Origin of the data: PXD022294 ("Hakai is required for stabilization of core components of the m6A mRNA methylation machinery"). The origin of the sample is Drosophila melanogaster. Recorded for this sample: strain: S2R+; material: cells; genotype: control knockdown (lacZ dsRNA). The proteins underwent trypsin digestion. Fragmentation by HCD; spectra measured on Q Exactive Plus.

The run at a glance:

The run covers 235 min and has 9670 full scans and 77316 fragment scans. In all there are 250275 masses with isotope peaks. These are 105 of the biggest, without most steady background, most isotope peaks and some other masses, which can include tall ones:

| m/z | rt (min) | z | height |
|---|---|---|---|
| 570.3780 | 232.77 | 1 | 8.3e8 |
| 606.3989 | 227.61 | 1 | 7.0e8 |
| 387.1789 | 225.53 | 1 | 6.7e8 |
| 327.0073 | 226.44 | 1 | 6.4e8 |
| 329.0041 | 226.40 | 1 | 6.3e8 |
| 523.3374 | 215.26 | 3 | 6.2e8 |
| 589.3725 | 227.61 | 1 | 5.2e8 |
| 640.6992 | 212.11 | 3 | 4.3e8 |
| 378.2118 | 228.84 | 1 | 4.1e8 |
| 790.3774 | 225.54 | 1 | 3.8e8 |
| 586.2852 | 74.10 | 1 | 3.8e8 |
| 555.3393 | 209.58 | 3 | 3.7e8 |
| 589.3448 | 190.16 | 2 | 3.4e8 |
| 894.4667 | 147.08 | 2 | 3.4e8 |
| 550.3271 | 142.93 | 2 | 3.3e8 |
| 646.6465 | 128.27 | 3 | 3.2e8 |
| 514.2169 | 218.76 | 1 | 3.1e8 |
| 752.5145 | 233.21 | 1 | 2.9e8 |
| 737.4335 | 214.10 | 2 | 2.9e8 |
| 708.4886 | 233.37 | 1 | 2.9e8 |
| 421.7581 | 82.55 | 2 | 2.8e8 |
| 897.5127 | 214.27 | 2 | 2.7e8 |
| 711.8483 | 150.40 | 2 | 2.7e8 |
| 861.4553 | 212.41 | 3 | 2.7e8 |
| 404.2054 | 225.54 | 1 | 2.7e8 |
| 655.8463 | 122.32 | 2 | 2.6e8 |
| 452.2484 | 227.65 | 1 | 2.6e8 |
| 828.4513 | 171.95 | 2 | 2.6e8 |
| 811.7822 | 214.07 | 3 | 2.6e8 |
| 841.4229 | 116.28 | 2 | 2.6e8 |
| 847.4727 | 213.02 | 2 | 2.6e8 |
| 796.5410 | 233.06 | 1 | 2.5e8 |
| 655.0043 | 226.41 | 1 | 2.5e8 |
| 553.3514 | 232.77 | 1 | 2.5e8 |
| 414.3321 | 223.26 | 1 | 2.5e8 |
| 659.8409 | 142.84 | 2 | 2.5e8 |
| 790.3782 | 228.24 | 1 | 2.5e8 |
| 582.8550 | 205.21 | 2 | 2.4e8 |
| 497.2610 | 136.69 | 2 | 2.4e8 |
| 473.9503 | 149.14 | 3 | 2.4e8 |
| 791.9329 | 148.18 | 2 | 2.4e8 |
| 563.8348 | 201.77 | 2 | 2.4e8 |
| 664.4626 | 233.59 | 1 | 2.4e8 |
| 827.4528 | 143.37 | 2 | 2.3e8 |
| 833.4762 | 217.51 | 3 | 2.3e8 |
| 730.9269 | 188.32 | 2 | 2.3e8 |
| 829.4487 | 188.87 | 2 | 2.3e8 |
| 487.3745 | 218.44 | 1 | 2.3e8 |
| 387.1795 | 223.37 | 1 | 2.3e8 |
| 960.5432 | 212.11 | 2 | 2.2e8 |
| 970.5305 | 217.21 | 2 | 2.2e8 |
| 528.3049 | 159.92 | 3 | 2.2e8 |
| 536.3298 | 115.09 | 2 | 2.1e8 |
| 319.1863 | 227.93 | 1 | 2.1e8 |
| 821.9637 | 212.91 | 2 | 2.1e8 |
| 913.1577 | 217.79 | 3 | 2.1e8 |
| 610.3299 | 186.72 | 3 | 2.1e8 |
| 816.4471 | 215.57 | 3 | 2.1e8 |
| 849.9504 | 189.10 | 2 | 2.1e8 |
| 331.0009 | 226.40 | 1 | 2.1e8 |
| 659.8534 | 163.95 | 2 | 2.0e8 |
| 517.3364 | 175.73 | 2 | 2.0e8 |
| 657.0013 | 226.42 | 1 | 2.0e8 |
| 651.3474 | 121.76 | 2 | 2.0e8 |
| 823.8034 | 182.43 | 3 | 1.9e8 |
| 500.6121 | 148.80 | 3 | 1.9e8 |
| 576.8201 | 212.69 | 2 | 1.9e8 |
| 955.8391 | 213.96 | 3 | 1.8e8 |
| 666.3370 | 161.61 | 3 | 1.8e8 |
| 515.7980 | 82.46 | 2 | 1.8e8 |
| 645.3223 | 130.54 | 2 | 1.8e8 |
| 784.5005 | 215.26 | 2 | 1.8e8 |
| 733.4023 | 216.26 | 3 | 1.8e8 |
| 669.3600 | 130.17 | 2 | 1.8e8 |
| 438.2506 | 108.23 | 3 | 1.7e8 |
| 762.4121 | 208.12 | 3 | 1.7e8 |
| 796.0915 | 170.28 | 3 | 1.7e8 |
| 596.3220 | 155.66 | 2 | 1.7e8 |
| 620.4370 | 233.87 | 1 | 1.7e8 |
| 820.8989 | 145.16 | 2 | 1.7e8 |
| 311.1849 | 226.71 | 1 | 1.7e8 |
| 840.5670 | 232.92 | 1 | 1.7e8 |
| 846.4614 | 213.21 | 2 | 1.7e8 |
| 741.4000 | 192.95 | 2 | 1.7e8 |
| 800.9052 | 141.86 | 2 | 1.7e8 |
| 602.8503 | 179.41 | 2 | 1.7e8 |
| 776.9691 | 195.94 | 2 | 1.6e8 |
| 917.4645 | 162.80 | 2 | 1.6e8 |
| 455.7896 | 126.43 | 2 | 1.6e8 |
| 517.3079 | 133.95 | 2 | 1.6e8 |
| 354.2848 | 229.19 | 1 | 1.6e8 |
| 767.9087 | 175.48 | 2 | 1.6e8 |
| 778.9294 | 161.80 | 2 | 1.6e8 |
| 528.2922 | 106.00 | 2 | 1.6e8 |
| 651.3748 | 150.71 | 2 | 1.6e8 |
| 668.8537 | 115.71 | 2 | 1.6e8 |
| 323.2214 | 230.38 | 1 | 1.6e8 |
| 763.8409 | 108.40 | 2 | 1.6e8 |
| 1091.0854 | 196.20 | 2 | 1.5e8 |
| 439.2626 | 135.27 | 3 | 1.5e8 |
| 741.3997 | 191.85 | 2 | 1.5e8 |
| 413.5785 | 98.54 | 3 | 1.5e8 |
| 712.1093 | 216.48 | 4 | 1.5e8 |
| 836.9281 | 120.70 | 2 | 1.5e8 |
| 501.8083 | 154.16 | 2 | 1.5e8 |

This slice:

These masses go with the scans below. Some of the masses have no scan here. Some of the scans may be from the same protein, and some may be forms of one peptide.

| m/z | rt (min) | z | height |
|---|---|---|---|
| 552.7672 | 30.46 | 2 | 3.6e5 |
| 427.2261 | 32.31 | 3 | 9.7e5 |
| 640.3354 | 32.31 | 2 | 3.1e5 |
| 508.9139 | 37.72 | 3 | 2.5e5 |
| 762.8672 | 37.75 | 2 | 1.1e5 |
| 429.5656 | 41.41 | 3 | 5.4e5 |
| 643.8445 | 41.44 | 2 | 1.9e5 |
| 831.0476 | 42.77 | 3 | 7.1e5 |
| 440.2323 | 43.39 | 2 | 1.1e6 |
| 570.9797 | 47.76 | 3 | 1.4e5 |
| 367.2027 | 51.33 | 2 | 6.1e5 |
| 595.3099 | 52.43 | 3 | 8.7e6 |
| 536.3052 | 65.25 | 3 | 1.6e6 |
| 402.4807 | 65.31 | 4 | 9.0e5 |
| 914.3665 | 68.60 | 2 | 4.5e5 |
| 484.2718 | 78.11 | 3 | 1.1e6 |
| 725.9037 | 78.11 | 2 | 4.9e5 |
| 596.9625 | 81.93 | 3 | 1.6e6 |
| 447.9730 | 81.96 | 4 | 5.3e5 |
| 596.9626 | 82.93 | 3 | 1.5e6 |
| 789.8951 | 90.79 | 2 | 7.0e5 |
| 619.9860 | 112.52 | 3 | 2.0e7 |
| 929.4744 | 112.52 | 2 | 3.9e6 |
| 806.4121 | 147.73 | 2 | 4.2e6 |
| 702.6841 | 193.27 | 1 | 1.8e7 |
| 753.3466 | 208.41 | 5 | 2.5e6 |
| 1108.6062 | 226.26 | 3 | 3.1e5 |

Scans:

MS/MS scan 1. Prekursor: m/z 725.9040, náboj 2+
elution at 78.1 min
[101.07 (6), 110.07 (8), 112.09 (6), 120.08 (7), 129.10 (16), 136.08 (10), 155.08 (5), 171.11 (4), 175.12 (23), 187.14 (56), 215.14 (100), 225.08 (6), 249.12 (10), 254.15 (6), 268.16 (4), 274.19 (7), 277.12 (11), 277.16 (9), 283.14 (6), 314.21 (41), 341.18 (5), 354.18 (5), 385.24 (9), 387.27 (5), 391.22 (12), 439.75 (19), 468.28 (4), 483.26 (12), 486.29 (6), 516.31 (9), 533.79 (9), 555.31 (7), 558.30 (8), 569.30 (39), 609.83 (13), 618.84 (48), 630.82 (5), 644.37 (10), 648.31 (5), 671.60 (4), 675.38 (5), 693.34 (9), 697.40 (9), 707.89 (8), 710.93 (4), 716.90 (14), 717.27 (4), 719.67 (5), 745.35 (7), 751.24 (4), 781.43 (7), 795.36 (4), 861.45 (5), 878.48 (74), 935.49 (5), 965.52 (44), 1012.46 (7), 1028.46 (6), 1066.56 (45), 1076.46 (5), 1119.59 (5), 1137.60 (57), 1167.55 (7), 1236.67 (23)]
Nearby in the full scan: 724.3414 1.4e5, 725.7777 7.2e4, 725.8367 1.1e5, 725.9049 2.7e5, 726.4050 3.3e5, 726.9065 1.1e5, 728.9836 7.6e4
Proposed sequence: TLVATSPHQEIVR
Posterior probability: 0.99
Peak annotations:
101.07	imm(Q)
110.07	imm(H)
112.09	imm(R-NH3)
171.11	int. VA
175.12	y_1
187.14	a_2
215.14	b_2
274.19	y_2
314.21	b_3
385.24	b_4
387.27	y_3
391.22	y_6^2+
439.75	y_7^2+
468.28	b_5-H2O
483.26	y_8^2+
486.29	b_5
516.31	y_4
533.79	y_9^2+
555.31	b_6-H2O
569.30	y_10^2+
609.83	y_11-H2O^2+
618.84	y_11^2+
644.37	y_5
675.38	y_12^2+
716.90	p-H2O^2+
781.43	y_6
861.45	y_7-NH3
878.48	y_7
935.49	b_9
965.52	y_8
1066.56	y_9
1119.59	y_10-H2O
1137.60	y_10
1236.67	y_11

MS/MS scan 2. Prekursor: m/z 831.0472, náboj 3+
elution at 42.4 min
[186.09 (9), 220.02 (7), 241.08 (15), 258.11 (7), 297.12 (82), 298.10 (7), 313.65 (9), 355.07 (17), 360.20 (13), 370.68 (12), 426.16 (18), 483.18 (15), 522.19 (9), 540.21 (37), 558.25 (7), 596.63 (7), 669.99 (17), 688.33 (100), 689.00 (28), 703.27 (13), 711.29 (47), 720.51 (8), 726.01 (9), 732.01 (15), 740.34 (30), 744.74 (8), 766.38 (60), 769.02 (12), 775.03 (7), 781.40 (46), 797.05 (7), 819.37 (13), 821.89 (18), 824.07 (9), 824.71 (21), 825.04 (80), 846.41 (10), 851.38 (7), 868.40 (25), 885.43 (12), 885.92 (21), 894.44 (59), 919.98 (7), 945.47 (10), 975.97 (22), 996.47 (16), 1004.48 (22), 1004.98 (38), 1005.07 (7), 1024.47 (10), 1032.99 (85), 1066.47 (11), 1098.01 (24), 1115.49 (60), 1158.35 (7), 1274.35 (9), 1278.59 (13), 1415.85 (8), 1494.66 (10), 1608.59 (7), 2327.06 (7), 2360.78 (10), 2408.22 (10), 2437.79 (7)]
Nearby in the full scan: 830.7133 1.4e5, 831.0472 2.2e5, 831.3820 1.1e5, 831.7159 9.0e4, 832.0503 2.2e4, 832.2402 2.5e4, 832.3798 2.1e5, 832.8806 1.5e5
Proposed sequence: no peptide assigned

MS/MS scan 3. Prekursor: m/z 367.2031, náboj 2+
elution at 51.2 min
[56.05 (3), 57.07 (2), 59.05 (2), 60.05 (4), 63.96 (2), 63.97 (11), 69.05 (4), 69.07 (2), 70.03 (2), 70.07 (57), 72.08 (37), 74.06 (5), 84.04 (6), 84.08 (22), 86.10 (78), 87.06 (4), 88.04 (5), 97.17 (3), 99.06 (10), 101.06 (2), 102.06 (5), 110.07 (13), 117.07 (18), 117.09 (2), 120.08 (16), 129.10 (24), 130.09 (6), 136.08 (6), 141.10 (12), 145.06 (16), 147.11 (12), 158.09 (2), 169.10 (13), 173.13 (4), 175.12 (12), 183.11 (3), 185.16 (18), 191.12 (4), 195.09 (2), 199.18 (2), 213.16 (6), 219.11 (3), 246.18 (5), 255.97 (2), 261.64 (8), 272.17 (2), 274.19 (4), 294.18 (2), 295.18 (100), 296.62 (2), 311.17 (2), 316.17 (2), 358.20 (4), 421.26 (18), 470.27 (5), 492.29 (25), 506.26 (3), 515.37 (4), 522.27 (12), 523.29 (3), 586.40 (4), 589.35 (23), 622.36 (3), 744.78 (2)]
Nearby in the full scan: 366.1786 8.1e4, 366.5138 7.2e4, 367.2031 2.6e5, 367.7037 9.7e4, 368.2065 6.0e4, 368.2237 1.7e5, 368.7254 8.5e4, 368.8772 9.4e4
Proposed sequence: GSPAFVR
Posterior probability: 0.80
Peak annotations:
60.05	imm(S)
70.07	imm(P)
72.08	imm(V)
117.07	a_2
120.08	imm(F)
141.10	int. PA-CO
145.06	b_2
158.09	y_1-NH3
169.10	int. PA
175.12	y_1
191.12	int. AF-CO
219.11	int. AF
274.19	y_2
295.18	y_5^2+
316.17	int. PAF
358.20	p-H2O^2+
421.26	y_3
492.29	y_4
589.35	y_5

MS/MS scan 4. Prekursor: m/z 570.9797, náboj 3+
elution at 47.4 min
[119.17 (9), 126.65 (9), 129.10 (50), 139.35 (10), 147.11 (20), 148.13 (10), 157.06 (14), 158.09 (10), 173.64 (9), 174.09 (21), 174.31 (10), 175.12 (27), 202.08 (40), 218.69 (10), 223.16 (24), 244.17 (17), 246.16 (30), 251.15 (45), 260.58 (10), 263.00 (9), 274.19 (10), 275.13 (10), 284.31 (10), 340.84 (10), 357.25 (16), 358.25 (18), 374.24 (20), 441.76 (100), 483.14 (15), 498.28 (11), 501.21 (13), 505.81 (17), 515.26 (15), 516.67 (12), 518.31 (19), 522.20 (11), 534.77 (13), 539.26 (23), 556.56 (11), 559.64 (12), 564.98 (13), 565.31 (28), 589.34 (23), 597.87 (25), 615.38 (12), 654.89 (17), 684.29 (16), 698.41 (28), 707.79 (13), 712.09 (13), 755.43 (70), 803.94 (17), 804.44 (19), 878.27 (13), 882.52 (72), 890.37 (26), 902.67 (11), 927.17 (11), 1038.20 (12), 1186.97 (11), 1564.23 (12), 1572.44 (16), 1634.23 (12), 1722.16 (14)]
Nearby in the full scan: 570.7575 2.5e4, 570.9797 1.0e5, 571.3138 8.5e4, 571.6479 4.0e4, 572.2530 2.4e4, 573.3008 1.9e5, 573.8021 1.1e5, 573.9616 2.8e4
Proposed sequence: NSNSNALKPPVATGGKR
Posterior probability: 0.99
Peak annotations:
158.09	y_1-NH3
174.09	a_2
175.12	y_1
202.08	b_2
441.76	y_9^2+
505.81	y_10^2+
518.31	y_5
564.98	p-H2O^3+
565.31	p-NH3^3+
589.34	y_6
597.87	y_12^2+
654.89	y_13^2+
684.29	b_7-NH3
698.41	y_14^2+
755.43	y_15^2+
882.52	y_9

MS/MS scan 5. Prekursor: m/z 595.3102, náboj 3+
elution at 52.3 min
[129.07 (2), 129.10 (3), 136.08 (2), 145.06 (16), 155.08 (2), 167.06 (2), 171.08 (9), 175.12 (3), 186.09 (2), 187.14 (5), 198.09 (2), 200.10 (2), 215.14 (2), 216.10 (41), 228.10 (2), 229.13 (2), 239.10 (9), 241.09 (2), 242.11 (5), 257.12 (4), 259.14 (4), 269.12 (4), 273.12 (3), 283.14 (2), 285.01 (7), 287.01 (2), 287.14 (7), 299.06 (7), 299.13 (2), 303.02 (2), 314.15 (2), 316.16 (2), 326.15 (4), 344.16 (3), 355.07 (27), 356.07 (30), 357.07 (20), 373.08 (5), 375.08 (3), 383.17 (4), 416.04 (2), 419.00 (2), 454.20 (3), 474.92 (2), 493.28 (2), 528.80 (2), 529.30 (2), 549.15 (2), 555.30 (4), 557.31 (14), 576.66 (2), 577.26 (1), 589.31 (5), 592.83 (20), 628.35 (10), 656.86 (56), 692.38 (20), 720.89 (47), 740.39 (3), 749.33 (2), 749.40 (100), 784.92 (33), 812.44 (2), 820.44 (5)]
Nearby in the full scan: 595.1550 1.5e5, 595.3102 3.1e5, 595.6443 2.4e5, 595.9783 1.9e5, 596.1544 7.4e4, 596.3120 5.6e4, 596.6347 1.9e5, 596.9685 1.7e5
Proposed sequence: no confident match

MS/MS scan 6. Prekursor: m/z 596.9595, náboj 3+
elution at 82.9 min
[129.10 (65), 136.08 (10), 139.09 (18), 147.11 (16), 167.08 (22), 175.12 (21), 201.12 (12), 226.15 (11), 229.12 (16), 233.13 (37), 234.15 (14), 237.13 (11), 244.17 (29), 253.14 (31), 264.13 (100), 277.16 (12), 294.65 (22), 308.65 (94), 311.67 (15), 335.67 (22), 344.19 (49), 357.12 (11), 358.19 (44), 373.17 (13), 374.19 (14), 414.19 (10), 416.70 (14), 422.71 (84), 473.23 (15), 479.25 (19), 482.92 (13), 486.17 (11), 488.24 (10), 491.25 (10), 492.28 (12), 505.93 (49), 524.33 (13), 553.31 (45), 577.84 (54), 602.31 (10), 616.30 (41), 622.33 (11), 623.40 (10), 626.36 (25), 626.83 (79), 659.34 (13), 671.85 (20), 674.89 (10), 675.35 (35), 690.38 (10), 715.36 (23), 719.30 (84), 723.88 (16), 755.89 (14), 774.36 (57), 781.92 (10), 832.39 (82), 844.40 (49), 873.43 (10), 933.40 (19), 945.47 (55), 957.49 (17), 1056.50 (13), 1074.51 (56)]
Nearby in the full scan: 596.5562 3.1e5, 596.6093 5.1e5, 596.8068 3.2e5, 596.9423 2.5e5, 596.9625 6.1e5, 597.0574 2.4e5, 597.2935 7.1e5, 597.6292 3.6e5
Proposed sequence: VHHNQVEIIC[Nethylmaleimide]QESK
Posterior probability: 0.99
Peak annotations:
129.10	y_1-H2O
147.11	y_1
201.12	int. VE-CO
229.12	int. VE
234.15	y_2
237.13	b_2
308.65	b_5^2+
357.12	int. C[Nethylmaleimide]Q
358.19	b_6^2+
374.19	b_3
414.19	b_7-NH3^2+
416.70	y_6^2+
422.71	b_7^2+
473.23	y_4-H2O
479.25	b_8^2+
486.17	int. C[Nethylmaleimide]QE
488.24	b_4
491.25	y_4
616.30	b_5
715.36	b_6
719.30	y_5
832.39	y_6
844.40	b_7
945.47	y_7
957.49	b_8
1056.50	y_8-H2O
1074.51	y_8

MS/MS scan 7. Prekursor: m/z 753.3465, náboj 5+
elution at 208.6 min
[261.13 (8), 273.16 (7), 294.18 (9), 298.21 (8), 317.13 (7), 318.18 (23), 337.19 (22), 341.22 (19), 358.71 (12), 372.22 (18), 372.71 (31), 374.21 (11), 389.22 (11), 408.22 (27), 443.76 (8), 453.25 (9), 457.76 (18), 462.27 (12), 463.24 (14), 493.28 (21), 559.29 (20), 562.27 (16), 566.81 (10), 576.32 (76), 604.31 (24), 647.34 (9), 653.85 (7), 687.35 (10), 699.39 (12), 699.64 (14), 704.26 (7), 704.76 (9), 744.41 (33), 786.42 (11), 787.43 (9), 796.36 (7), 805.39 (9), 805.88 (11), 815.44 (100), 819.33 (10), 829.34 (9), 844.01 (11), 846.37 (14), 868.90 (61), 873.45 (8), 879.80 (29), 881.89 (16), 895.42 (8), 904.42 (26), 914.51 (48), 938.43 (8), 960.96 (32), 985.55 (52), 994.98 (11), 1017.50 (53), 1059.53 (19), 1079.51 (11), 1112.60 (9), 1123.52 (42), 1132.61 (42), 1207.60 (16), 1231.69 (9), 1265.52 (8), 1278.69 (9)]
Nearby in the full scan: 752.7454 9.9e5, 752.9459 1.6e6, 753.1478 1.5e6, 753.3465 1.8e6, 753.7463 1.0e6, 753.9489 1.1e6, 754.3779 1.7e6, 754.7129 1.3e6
Proposed sequence: unknown

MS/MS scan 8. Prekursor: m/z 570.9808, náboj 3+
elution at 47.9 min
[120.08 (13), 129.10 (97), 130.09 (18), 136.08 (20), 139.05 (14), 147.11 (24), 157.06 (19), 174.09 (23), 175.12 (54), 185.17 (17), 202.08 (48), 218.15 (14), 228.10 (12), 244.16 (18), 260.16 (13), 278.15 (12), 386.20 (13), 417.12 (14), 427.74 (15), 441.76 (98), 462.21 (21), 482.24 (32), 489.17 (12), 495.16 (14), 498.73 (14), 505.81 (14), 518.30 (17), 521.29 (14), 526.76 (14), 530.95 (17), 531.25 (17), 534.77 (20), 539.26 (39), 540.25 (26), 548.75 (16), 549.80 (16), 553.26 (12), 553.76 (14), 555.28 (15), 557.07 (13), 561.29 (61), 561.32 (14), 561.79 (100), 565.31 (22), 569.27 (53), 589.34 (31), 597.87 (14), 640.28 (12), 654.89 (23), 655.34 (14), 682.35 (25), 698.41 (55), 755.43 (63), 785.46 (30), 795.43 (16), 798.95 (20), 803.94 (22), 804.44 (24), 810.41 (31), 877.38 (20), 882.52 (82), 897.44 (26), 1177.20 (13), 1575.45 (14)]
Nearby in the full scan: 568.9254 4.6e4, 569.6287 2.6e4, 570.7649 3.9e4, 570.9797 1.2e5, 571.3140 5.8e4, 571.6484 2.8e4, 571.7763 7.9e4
Same precursor as scan 4 and at about the same time. Shared peaks include scan 4's y_6, y_9, y_9^2+, y_10^2+, y_12^2+, y_13^2+, y_14^2+ and y_15^2+.
Proposed sequence: NSNSNALKPPVATGGKR
Posterior probability: 0.99
Peak annotations:
174.09	a_2
175.12	y_1
202.08	b_2
386.20	int. SNAL
441.76	y_9^2+
505.81	y_10^2+
518.30	y_5
565.31	p-NH3^3+
589.34	y_6
597.87	y_12^2+
654.89	y_13^2+
698.41	y_14^2+
755.43	y_15^2+
785.46	y_8
798.95	y_16^2+
882.52	y_9

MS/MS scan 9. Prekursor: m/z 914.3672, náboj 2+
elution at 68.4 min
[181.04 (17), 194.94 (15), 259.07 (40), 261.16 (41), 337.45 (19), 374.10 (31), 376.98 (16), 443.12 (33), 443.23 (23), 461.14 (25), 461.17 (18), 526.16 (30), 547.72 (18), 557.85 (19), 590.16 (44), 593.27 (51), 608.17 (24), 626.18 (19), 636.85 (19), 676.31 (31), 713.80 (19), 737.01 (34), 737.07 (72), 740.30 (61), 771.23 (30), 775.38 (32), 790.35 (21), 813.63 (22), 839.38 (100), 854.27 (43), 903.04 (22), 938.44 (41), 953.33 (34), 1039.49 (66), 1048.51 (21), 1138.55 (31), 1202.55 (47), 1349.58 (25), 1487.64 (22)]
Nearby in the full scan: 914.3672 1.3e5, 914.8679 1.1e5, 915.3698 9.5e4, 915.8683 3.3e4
Proposed sequence: unknown

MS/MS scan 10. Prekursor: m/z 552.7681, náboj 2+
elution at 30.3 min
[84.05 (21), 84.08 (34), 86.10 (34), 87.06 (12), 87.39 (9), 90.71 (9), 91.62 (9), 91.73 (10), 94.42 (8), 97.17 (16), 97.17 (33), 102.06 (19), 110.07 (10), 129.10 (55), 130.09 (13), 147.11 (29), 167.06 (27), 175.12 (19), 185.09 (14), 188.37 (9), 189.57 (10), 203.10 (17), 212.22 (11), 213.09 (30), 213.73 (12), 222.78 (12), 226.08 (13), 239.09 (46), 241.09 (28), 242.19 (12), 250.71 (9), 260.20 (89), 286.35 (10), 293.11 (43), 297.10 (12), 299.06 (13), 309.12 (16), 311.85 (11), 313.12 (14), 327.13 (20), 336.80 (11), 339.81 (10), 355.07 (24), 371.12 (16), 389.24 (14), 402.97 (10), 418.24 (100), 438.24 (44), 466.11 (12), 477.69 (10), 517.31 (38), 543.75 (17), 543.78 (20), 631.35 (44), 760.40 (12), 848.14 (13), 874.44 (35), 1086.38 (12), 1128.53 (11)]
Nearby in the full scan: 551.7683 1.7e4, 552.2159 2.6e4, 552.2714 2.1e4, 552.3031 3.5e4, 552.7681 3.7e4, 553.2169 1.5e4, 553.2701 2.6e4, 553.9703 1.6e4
Proposed sequence: ETNENVGSVR
Posterior probability: 0.98
Peak annotations:
84.05	imm(E-H2O)
87.06	imm(N)
102.06	a_1
175.12	y_1
203.10	a_2
213.09	b_2-H2O
327.13	b_3-H2O
418.24	y_4
517.31	y_5
631.35	y_6
760.40	y_7
874.44	y_8

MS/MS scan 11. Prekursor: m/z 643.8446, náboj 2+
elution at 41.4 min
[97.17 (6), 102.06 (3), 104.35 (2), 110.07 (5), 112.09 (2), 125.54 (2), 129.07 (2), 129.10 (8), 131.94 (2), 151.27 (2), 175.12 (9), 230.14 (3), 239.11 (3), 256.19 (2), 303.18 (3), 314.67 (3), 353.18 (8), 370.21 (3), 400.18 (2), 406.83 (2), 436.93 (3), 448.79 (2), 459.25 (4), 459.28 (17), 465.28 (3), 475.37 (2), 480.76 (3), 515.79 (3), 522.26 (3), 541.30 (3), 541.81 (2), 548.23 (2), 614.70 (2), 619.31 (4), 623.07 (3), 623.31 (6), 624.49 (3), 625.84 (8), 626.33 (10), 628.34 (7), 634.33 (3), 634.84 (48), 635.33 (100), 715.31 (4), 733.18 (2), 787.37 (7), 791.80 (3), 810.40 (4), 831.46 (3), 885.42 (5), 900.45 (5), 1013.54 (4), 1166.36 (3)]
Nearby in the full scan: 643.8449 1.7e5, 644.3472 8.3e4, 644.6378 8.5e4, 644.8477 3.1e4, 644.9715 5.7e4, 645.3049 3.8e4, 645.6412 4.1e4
Proposed sequence: QQLITEDRQR
Posterior probability: 0.90
Peak annotations:
102.06	imm(E)
112.09	imm(R-NH3)
175.12	y_1
239.11	b_2-H2O
303.18	y_2
353.18	b_3-NH3
370.21	b_3
459.25	y_7^2+
459.28	y_3
465.28	b_4-H2O
515.79	y_8^2+
634.84	p-H2O^2+
635.33	p-NH3^2+
787.37	y_6-NH3
810.40	b_7-H2O
900.45	y_7-NH3
1013.54	y_8-NH3

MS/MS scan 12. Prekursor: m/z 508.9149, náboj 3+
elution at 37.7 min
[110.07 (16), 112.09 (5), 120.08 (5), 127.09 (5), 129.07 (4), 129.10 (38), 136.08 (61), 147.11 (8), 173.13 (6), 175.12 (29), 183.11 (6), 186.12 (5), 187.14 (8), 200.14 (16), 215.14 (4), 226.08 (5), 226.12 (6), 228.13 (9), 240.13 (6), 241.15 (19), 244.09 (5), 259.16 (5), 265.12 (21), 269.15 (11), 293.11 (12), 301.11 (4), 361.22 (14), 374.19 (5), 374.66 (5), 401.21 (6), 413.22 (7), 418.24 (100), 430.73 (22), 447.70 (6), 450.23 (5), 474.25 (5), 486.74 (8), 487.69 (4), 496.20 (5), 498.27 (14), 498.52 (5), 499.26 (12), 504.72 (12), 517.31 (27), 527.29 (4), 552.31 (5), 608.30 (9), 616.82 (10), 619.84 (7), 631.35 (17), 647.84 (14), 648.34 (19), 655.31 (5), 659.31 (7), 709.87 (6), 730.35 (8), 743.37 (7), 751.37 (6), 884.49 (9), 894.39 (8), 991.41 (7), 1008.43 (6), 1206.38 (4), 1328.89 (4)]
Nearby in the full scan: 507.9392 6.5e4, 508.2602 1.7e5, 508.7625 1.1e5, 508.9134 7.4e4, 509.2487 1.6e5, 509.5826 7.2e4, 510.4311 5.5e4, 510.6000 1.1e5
Against scan 10, this peptide measures about 420.20 Da heavier. The peaks in common include that scan's y_1, y_4, y_5 and y_6.
Proposed sequence: YEKETNENVGSVR
Posterior probability: 0.99
Peak annotations:
112.09	imm(R-NH3)
136.08	imm(Y)
175.12	y_1
226.08	int. NE-H2O
244.09	int. NE
259.16	y_5^2+
265.12	a_2
293.11	b_2
361.22	y_3
374.66	b_6-NH3^2+
401.21	y_4-NH3
418.24	y_4
447.70	b_7^2+
496.20	b_8-NH3^2+
504.72	b_8^2+
517.31	y_5
608.30	y_11-NH3^2+
616.82	y_11^2+
631.35	y_6
743.37	y_7-NH3
894.39	b_7
991.41	b_8-NH3
1008.43	b_8

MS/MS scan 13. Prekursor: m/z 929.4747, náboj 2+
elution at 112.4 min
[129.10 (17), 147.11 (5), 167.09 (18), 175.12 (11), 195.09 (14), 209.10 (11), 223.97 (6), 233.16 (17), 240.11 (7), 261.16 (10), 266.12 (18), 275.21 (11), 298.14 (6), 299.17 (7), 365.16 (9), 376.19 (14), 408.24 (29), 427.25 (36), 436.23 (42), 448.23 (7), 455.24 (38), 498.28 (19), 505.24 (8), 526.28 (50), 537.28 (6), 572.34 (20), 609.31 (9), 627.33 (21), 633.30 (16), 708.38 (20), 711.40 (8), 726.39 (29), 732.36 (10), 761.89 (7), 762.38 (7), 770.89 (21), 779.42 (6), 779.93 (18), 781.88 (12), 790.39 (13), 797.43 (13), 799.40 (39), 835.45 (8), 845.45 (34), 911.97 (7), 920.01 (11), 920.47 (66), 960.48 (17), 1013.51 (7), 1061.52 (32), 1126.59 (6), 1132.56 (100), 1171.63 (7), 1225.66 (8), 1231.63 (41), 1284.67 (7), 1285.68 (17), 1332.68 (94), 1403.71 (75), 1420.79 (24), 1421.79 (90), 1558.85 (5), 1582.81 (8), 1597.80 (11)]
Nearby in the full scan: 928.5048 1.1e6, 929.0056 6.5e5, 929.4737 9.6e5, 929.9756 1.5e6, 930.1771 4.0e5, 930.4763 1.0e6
Proposed sequence: FIGHATVATDLVQESNR
Posterior probability: 0.99
Peak annotations:
167.09	int. GH-CO
175.12	y_1
195.09	int. GH
209.10	int. HA
233.16	a_2
261.16	b_2
266.12	int. GHA
376.19	y_3
427.25	a_4
455.24	b_4
498.28	a_5
505.24	y_4
526.28	b_5
609.31	b_6-H2O
627.33	b_6
633.30	y_5
708.38	b_7-H2O
726.39	b_7
732.36	y_6
761.89	y_14-H2O^2+
762.38	y_14-H2O^2+ 13C
770.89	y_14^2+
779.42	b_8-H2O
790.39	y_15-H2O^2+
797.43	b_8
799.40	y_15^2+
845.45	y_7
920.47	p-H2O^2+
960.48	y_8
1013.51	b_10
1061.52	y_9
1126.59	b_11
1132.56	y_10
1225.66	b_12
1231.63	y_11
1332.68	y_12
1403.71	y_13
1597.80	y_15

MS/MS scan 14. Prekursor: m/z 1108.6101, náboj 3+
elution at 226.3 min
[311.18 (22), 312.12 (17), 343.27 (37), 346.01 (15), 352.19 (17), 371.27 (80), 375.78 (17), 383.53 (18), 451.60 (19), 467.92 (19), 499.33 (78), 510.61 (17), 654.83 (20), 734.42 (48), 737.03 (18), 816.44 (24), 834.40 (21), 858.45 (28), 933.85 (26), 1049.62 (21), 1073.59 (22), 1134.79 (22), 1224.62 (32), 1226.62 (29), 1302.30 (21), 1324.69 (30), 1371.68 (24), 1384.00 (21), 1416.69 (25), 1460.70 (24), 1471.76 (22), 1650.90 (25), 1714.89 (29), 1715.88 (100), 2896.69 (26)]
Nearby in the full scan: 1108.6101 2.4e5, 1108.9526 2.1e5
Proposed sequence: none found

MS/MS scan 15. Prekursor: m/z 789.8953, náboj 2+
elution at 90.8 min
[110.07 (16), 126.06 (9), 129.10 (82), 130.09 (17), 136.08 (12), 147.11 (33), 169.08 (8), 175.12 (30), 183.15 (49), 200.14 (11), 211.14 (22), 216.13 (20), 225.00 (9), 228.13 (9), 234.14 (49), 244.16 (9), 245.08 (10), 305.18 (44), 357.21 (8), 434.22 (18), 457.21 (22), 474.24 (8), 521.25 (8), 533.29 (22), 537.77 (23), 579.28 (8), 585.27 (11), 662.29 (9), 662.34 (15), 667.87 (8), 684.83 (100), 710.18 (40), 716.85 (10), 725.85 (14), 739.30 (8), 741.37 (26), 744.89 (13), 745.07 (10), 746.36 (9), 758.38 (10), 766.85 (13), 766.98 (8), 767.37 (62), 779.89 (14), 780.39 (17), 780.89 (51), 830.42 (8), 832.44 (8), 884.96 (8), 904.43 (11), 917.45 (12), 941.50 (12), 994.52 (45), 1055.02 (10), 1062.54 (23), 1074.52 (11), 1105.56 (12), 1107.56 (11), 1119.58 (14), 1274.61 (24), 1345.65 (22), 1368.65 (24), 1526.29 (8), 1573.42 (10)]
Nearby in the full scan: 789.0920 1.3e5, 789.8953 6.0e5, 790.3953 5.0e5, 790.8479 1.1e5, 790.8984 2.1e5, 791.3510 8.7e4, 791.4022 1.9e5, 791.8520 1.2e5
Proposed sequence: unknown

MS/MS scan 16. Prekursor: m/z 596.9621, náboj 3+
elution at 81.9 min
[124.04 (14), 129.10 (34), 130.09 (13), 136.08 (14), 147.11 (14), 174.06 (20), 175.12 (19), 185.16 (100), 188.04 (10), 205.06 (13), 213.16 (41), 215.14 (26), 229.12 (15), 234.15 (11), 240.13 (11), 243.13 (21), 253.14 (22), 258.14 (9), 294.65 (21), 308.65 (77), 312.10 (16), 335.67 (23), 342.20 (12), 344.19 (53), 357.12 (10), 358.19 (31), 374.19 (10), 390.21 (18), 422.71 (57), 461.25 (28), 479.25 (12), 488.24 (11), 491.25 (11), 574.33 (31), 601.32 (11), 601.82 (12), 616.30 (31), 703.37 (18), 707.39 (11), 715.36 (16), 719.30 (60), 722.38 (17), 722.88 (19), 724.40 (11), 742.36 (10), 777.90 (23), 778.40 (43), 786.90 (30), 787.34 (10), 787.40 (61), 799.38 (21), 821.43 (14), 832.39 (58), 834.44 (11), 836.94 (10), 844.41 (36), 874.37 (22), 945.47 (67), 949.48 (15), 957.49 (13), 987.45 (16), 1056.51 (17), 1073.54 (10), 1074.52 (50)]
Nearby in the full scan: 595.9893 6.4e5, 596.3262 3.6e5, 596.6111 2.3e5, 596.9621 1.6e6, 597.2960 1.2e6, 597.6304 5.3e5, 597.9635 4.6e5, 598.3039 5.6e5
The same precursor as scan 6. Recurring here: scan 6's b_8^2+, y_1, y_2, y_4, y_5, y_6, y_7 and y_8.
Proposed sequence: VHHNQVEIIC[Nethylmaleimide]QESK
Posterior probability: 0.99
Peak annotations:
129.10	y_1-H2O
130.09	y_1-NH3
147.11	y_1
234.15	y_2
308.65	b_5^2+
358.19	b_6^2+
374.19	b_3
422.71	b_7^2+
479.25	b_8^2+
488.24	b_4
491.25	y_4
616.30	b_5
715.36	b_6
719.30	y_5
832.39	y_6
844.41	b_7
945.47	y_7
957.49	b_8
1056.51	y_8-H2O
1074.52	y_8
Looks chimeric with: LVELEKQNQELASQR [z=3] - y_1 175.12, b_2 213.16, b_3 342.20, y_3 390.21, y_4 461.25, y_5 574.33, y_6 703.37, y_9 1073.54

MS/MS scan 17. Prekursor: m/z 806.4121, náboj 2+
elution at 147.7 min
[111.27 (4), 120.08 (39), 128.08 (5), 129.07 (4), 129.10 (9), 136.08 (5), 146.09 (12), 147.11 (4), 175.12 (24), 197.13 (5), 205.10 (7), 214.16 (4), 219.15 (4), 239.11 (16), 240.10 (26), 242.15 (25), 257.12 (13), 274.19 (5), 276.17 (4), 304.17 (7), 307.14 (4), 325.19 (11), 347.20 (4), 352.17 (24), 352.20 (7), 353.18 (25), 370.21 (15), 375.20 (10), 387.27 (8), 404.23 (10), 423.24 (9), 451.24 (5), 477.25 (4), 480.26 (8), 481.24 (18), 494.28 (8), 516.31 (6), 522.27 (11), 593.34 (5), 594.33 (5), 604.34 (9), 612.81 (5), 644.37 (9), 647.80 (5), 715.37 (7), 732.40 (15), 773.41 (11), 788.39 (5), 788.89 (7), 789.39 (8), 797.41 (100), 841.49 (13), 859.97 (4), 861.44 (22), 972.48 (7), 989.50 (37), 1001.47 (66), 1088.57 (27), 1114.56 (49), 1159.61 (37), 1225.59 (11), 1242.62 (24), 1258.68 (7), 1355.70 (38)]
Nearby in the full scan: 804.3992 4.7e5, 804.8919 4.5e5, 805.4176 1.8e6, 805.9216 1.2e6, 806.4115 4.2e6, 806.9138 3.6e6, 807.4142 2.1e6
Proposed sequence: QQLQIC[Nethylmaleimide]EQELVR
Posterior probability: 0.99
Peak annotations:
175.12	y_1
214.16	int. QL-CO
239.11	b_2-H2O
240.10	b_2-NH3
242.15	int. QL
257.12	b_2
274.19	y_2
352.20	b_3-H2O
353.18	b_3-NH3
370.21	b_3
387.27	y_3
480.26	b_4-H2O
481.24	b_4-NH3
516.31	y_4
593.34	b_5-H2O
594.33	b_5-NH3
612.81	y_9-H2O^2+
644.37	y_5
773.41	y_6
797.41	p-H2O^2+
1001.47	y_7
1114.56	y_8
1225.59	y_9-NH3
1242.62	y_9
1355.70	y_10
Looks chimeric with: FGFVAVQEQSLGATR [z=2] - b_2 205.10, y_2 276.17, y_3 347.20, b_3 352.17, y_4 404.23, b_4 451.24, b_5 522.27, y_6 604.34, y_7 732.40, y_8 861.44, y_9 989.50, y_10 1088.57, y_11 1159.61, y_12 1258.68

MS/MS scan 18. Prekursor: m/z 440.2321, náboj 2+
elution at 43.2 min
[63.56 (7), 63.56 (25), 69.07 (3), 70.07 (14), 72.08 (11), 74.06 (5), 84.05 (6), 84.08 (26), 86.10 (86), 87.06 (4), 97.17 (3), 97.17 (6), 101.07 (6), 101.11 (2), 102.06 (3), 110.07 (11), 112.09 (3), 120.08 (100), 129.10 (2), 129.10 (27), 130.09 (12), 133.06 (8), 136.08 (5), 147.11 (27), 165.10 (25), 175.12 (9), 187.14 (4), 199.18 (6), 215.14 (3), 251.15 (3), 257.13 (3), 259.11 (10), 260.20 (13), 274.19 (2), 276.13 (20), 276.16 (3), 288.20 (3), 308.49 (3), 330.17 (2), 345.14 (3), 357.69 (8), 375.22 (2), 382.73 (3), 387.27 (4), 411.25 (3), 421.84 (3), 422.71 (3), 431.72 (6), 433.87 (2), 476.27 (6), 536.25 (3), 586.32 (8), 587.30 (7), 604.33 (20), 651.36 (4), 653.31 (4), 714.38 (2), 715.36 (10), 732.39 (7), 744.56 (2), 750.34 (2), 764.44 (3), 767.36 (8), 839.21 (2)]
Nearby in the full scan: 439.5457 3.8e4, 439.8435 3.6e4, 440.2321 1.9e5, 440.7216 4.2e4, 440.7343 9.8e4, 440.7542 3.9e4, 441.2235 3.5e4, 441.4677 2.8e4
Proposed sequence: FQQSELK
Posterior probability: 0.99
Peak annotations:
84.05	imm(E-H2O)
84.08	imm(K-NH3)
86.10	imm(L/I)
101.07	imm(Q)
101.11	imm(K)
102.06	imm(E)
120.08	imm(F)
129.10	y_1-H2O
130.09	y_1-NH3
147.11	y_1
257.13	int. QQ
259.11	b_2-NH3
260.20	y_2
276.13	b_2
330.17	int. SEL
345.14	int. QSE
357.69	y_6-H2O^2+
431.72	p-NH3^2+
476.27	y_4
586.32	y_5-H2O
587.30	y_5-NH3
604.33	y_5
714.38	y_6-H2O
715.36	y_6-NH3
732.39	y_6

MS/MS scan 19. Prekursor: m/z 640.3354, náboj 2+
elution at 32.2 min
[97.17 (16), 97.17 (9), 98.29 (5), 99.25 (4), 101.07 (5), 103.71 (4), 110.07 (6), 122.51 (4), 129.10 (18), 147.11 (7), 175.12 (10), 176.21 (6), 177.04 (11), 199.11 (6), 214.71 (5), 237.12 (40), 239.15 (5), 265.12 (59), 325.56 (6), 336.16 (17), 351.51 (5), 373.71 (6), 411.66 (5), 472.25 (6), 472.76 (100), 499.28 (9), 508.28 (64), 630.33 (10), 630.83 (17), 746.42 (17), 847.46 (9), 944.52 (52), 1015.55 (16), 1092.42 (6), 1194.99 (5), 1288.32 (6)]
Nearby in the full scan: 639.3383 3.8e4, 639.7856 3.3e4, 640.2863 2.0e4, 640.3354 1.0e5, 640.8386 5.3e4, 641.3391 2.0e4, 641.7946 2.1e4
Proposed sequence: TYAPTGTTPSKR
Posterior probability: 0.90
Peak annotations:
175.12	y_1
199.11	int. PT
237.12	a_2
265.12	b_2
336.16	b_3
373.71	y_7^2+
472.76	y_9^2+
499.28	y_10-H2O^2+
508.28	y_10^2+
746.42	y_7
847.46	y_8
944.52	y_9
1015.55	y_10

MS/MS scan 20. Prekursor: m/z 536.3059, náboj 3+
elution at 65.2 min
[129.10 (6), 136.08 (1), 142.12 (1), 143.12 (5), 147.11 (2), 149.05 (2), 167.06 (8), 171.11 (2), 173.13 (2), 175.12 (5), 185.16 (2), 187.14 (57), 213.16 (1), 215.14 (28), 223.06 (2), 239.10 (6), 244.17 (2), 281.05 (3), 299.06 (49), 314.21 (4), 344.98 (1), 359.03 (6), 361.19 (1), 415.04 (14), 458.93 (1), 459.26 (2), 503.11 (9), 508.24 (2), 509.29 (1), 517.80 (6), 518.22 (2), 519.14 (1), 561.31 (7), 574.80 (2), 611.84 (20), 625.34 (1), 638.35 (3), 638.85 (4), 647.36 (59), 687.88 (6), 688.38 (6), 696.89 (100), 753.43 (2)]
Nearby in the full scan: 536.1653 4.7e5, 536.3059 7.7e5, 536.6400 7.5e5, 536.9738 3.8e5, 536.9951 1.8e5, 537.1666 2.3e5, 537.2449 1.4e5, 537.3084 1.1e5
Compared with scan 1, this peptide measures about 156.10 Da heavier. The peaks in common include that scan's b_2, b_3 and y_1. Shifted by that mass, divided by the ion's charge: scan 1's y_7^2+ to 517.80 (y_8^2+ here), y_8^2+ to 561.31 (y_9^2+ here), y_9^2+ to 611.84 (y_10^2+ here), y_10^2+ to 647.36 (y_11^2+ here), y_11^2+ to 696.89 (y_12^2+ here).
Proposed sequence: TLVATSPHQEIVRR
Posterior probability: 0.99
Peak annotations:
143.12	int. VA-CO
171.11	int. VA
175.12	y_1
185.16	int. LV-CO
187.14	a_2
213.16	int. LV
215.14	b_2
314.21	b_3
509.29	y_8-NH3^2+
517.80	y_8^2+
561.31	y_9^2+
611.84	y_10^2+
638.35	y_11-H2O^2+
638.85	b_12^2+
647.36	y_11^2+
687.88	y_12-H2O^2+
688.38	y_12-NH3^2+
696.89	y_12^2+
753.43	y_13^2+

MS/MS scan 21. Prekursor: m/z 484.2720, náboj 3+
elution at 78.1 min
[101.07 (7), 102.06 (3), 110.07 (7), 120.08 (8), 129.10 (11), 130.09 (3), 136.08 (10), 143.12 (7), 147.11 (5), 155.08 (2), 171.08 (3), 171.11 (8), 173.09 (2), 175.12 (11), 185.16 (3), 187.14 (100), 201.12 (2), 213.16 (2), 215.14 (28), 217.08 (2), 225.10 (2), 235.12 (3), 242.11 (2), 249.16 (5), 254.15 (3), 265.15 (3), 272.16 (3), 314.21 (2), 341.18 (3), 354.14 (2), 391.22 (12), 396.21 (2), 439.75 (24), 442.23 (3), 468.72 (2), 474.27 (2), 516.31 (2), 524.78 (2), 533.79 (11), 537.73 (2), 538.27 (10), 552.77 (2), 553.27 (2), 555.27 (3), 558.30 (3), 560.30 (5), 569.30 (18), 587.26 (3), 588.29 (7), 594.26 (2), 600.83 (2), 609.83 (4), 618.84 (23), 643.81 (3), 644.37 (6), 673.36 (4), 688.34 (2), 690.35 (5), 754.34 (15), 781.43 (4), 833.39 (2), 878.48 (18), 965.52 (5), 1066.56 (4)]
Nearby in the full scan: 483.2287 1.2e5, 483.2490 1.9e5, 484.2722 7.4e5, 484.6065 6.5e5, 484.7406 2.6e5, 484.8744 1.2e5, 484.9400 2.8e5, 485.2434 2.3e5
The same neutral mass as scan 1, at another charge and at about the same time. Recurring here: scan 1's y_6^2+, y_7, y_7^2+, y_8, y_9, y_9^2+, y_10^2+ and y_11^2+.
Proposed sequence: TLVATSPHQEIVR
Posterior probability: 0.99
Peak annotations:
101.07	imm(Q)
102.06	imm(E)
110.07	imm(H)
143.12	int. VA-CO
155.08	int. AT-H2O
171.11	int. VA
173.09	int. AT
175.12	y_1
185.16	int. LV-CO
187.14	a_2
213.16	int. LV
215.14	b_2
235.12	int. PH
254.15	int. VAT-H2O
272.16	int. VAT
314.21	b_3
391.22	y_6^2+
439.75	y_7^2+
516.31	y_4
524.78	y_9-H2O^2+
533.79	y_9^2+
560.30	y_10-H2O^2+
569.30	y_10^2+
609.83	y_11-H2O^2+
618.84	y_11^2+
644.37	y_5
781.43	y_6
878.48	y_7
965.52	y_8
1066.56	y_9

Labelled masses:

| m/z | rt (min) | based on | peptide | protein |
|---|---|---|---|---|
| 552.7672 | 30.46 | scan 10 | ETNENVGSVR | Klp61F |
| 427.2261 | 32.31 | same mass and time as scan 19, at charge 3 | TYAPTGTTPSKR | Klp61F |
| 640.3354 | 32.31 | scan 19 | TYAPTGTTPSKR | Klp61F |
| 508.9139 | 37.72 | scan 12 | YEKETNENVGSVR | Klp61F |
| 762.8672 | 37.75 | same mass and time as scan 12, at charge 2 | YEKETNENVGSVR | Klp61F |
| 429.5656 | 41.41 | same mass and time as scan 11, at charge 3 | QQLITEDRQR | Klp61F |
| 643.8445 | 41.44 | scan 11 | QQLITEDRQR | Klp61F |
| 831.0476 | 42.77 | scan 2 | unknown | - |
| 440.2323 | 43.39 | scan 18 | FQQSELK | Klp61F |
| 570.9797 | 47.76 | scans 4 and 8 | NSNSNALKPPVATGGKR | Klp61F |
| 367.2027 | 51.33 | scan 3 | GSPAFVR (uncertain) | Klp61F, if the peptide is right |
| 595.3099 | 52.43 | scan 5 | unknown | - |
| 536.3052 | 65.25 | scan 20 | TLVATSPHQEIVRR | Klp61F |
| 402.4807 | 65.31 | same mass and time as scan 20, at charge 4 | TLVATSPHQEIVRR | Klp61F |
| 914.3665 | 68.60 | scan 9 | unknown | - |
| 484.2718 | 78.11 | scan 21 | TLVATSPHQEIVR | Klp61F |
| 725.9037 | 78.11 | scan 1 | TLVATSPHQEIVR | Klp61F |
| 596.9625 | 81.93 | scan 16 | VHHNQVEIIC[Nethylmaleimide]QESK | Klp61F |
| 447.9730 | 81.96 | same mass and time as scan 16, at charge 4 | VHHNQVEIIC[Nethylmaleimide]QESK | Klp61F |
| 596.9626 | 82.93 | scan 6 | VHHNQVEIIC[Nethylmaleimide]QESK | Klp61F |
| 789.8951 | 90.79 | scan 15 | unknown | - |
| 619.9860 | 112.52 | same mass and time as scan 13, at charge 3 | FIGHATVATDLVQESNR | Klp61F |
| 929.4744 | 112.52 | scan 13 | FIGHATVATDLVQESNR | Klp61F |
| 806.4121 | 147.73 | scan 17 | QQLQIC[Nethylmaleimide]EQELVR | Klp61F |
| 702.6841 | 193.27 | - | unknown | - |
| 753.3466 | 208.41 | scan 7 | unknown | - |
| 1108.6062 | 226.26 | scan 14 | unknown | - |

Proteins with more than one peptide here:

- Scans 1, 4, 6, 8, 10, 11, 12, 13, 16, 17, 18, 19, 20 and 21: 11 peptides of Kinesin-like protein Klp61F (Klp61F, P46863). These scans cover residues 822-848, 870-896, 907-937, 944-957 and 1020-1036 of its 1066 residues. Scan 3 may belong here too.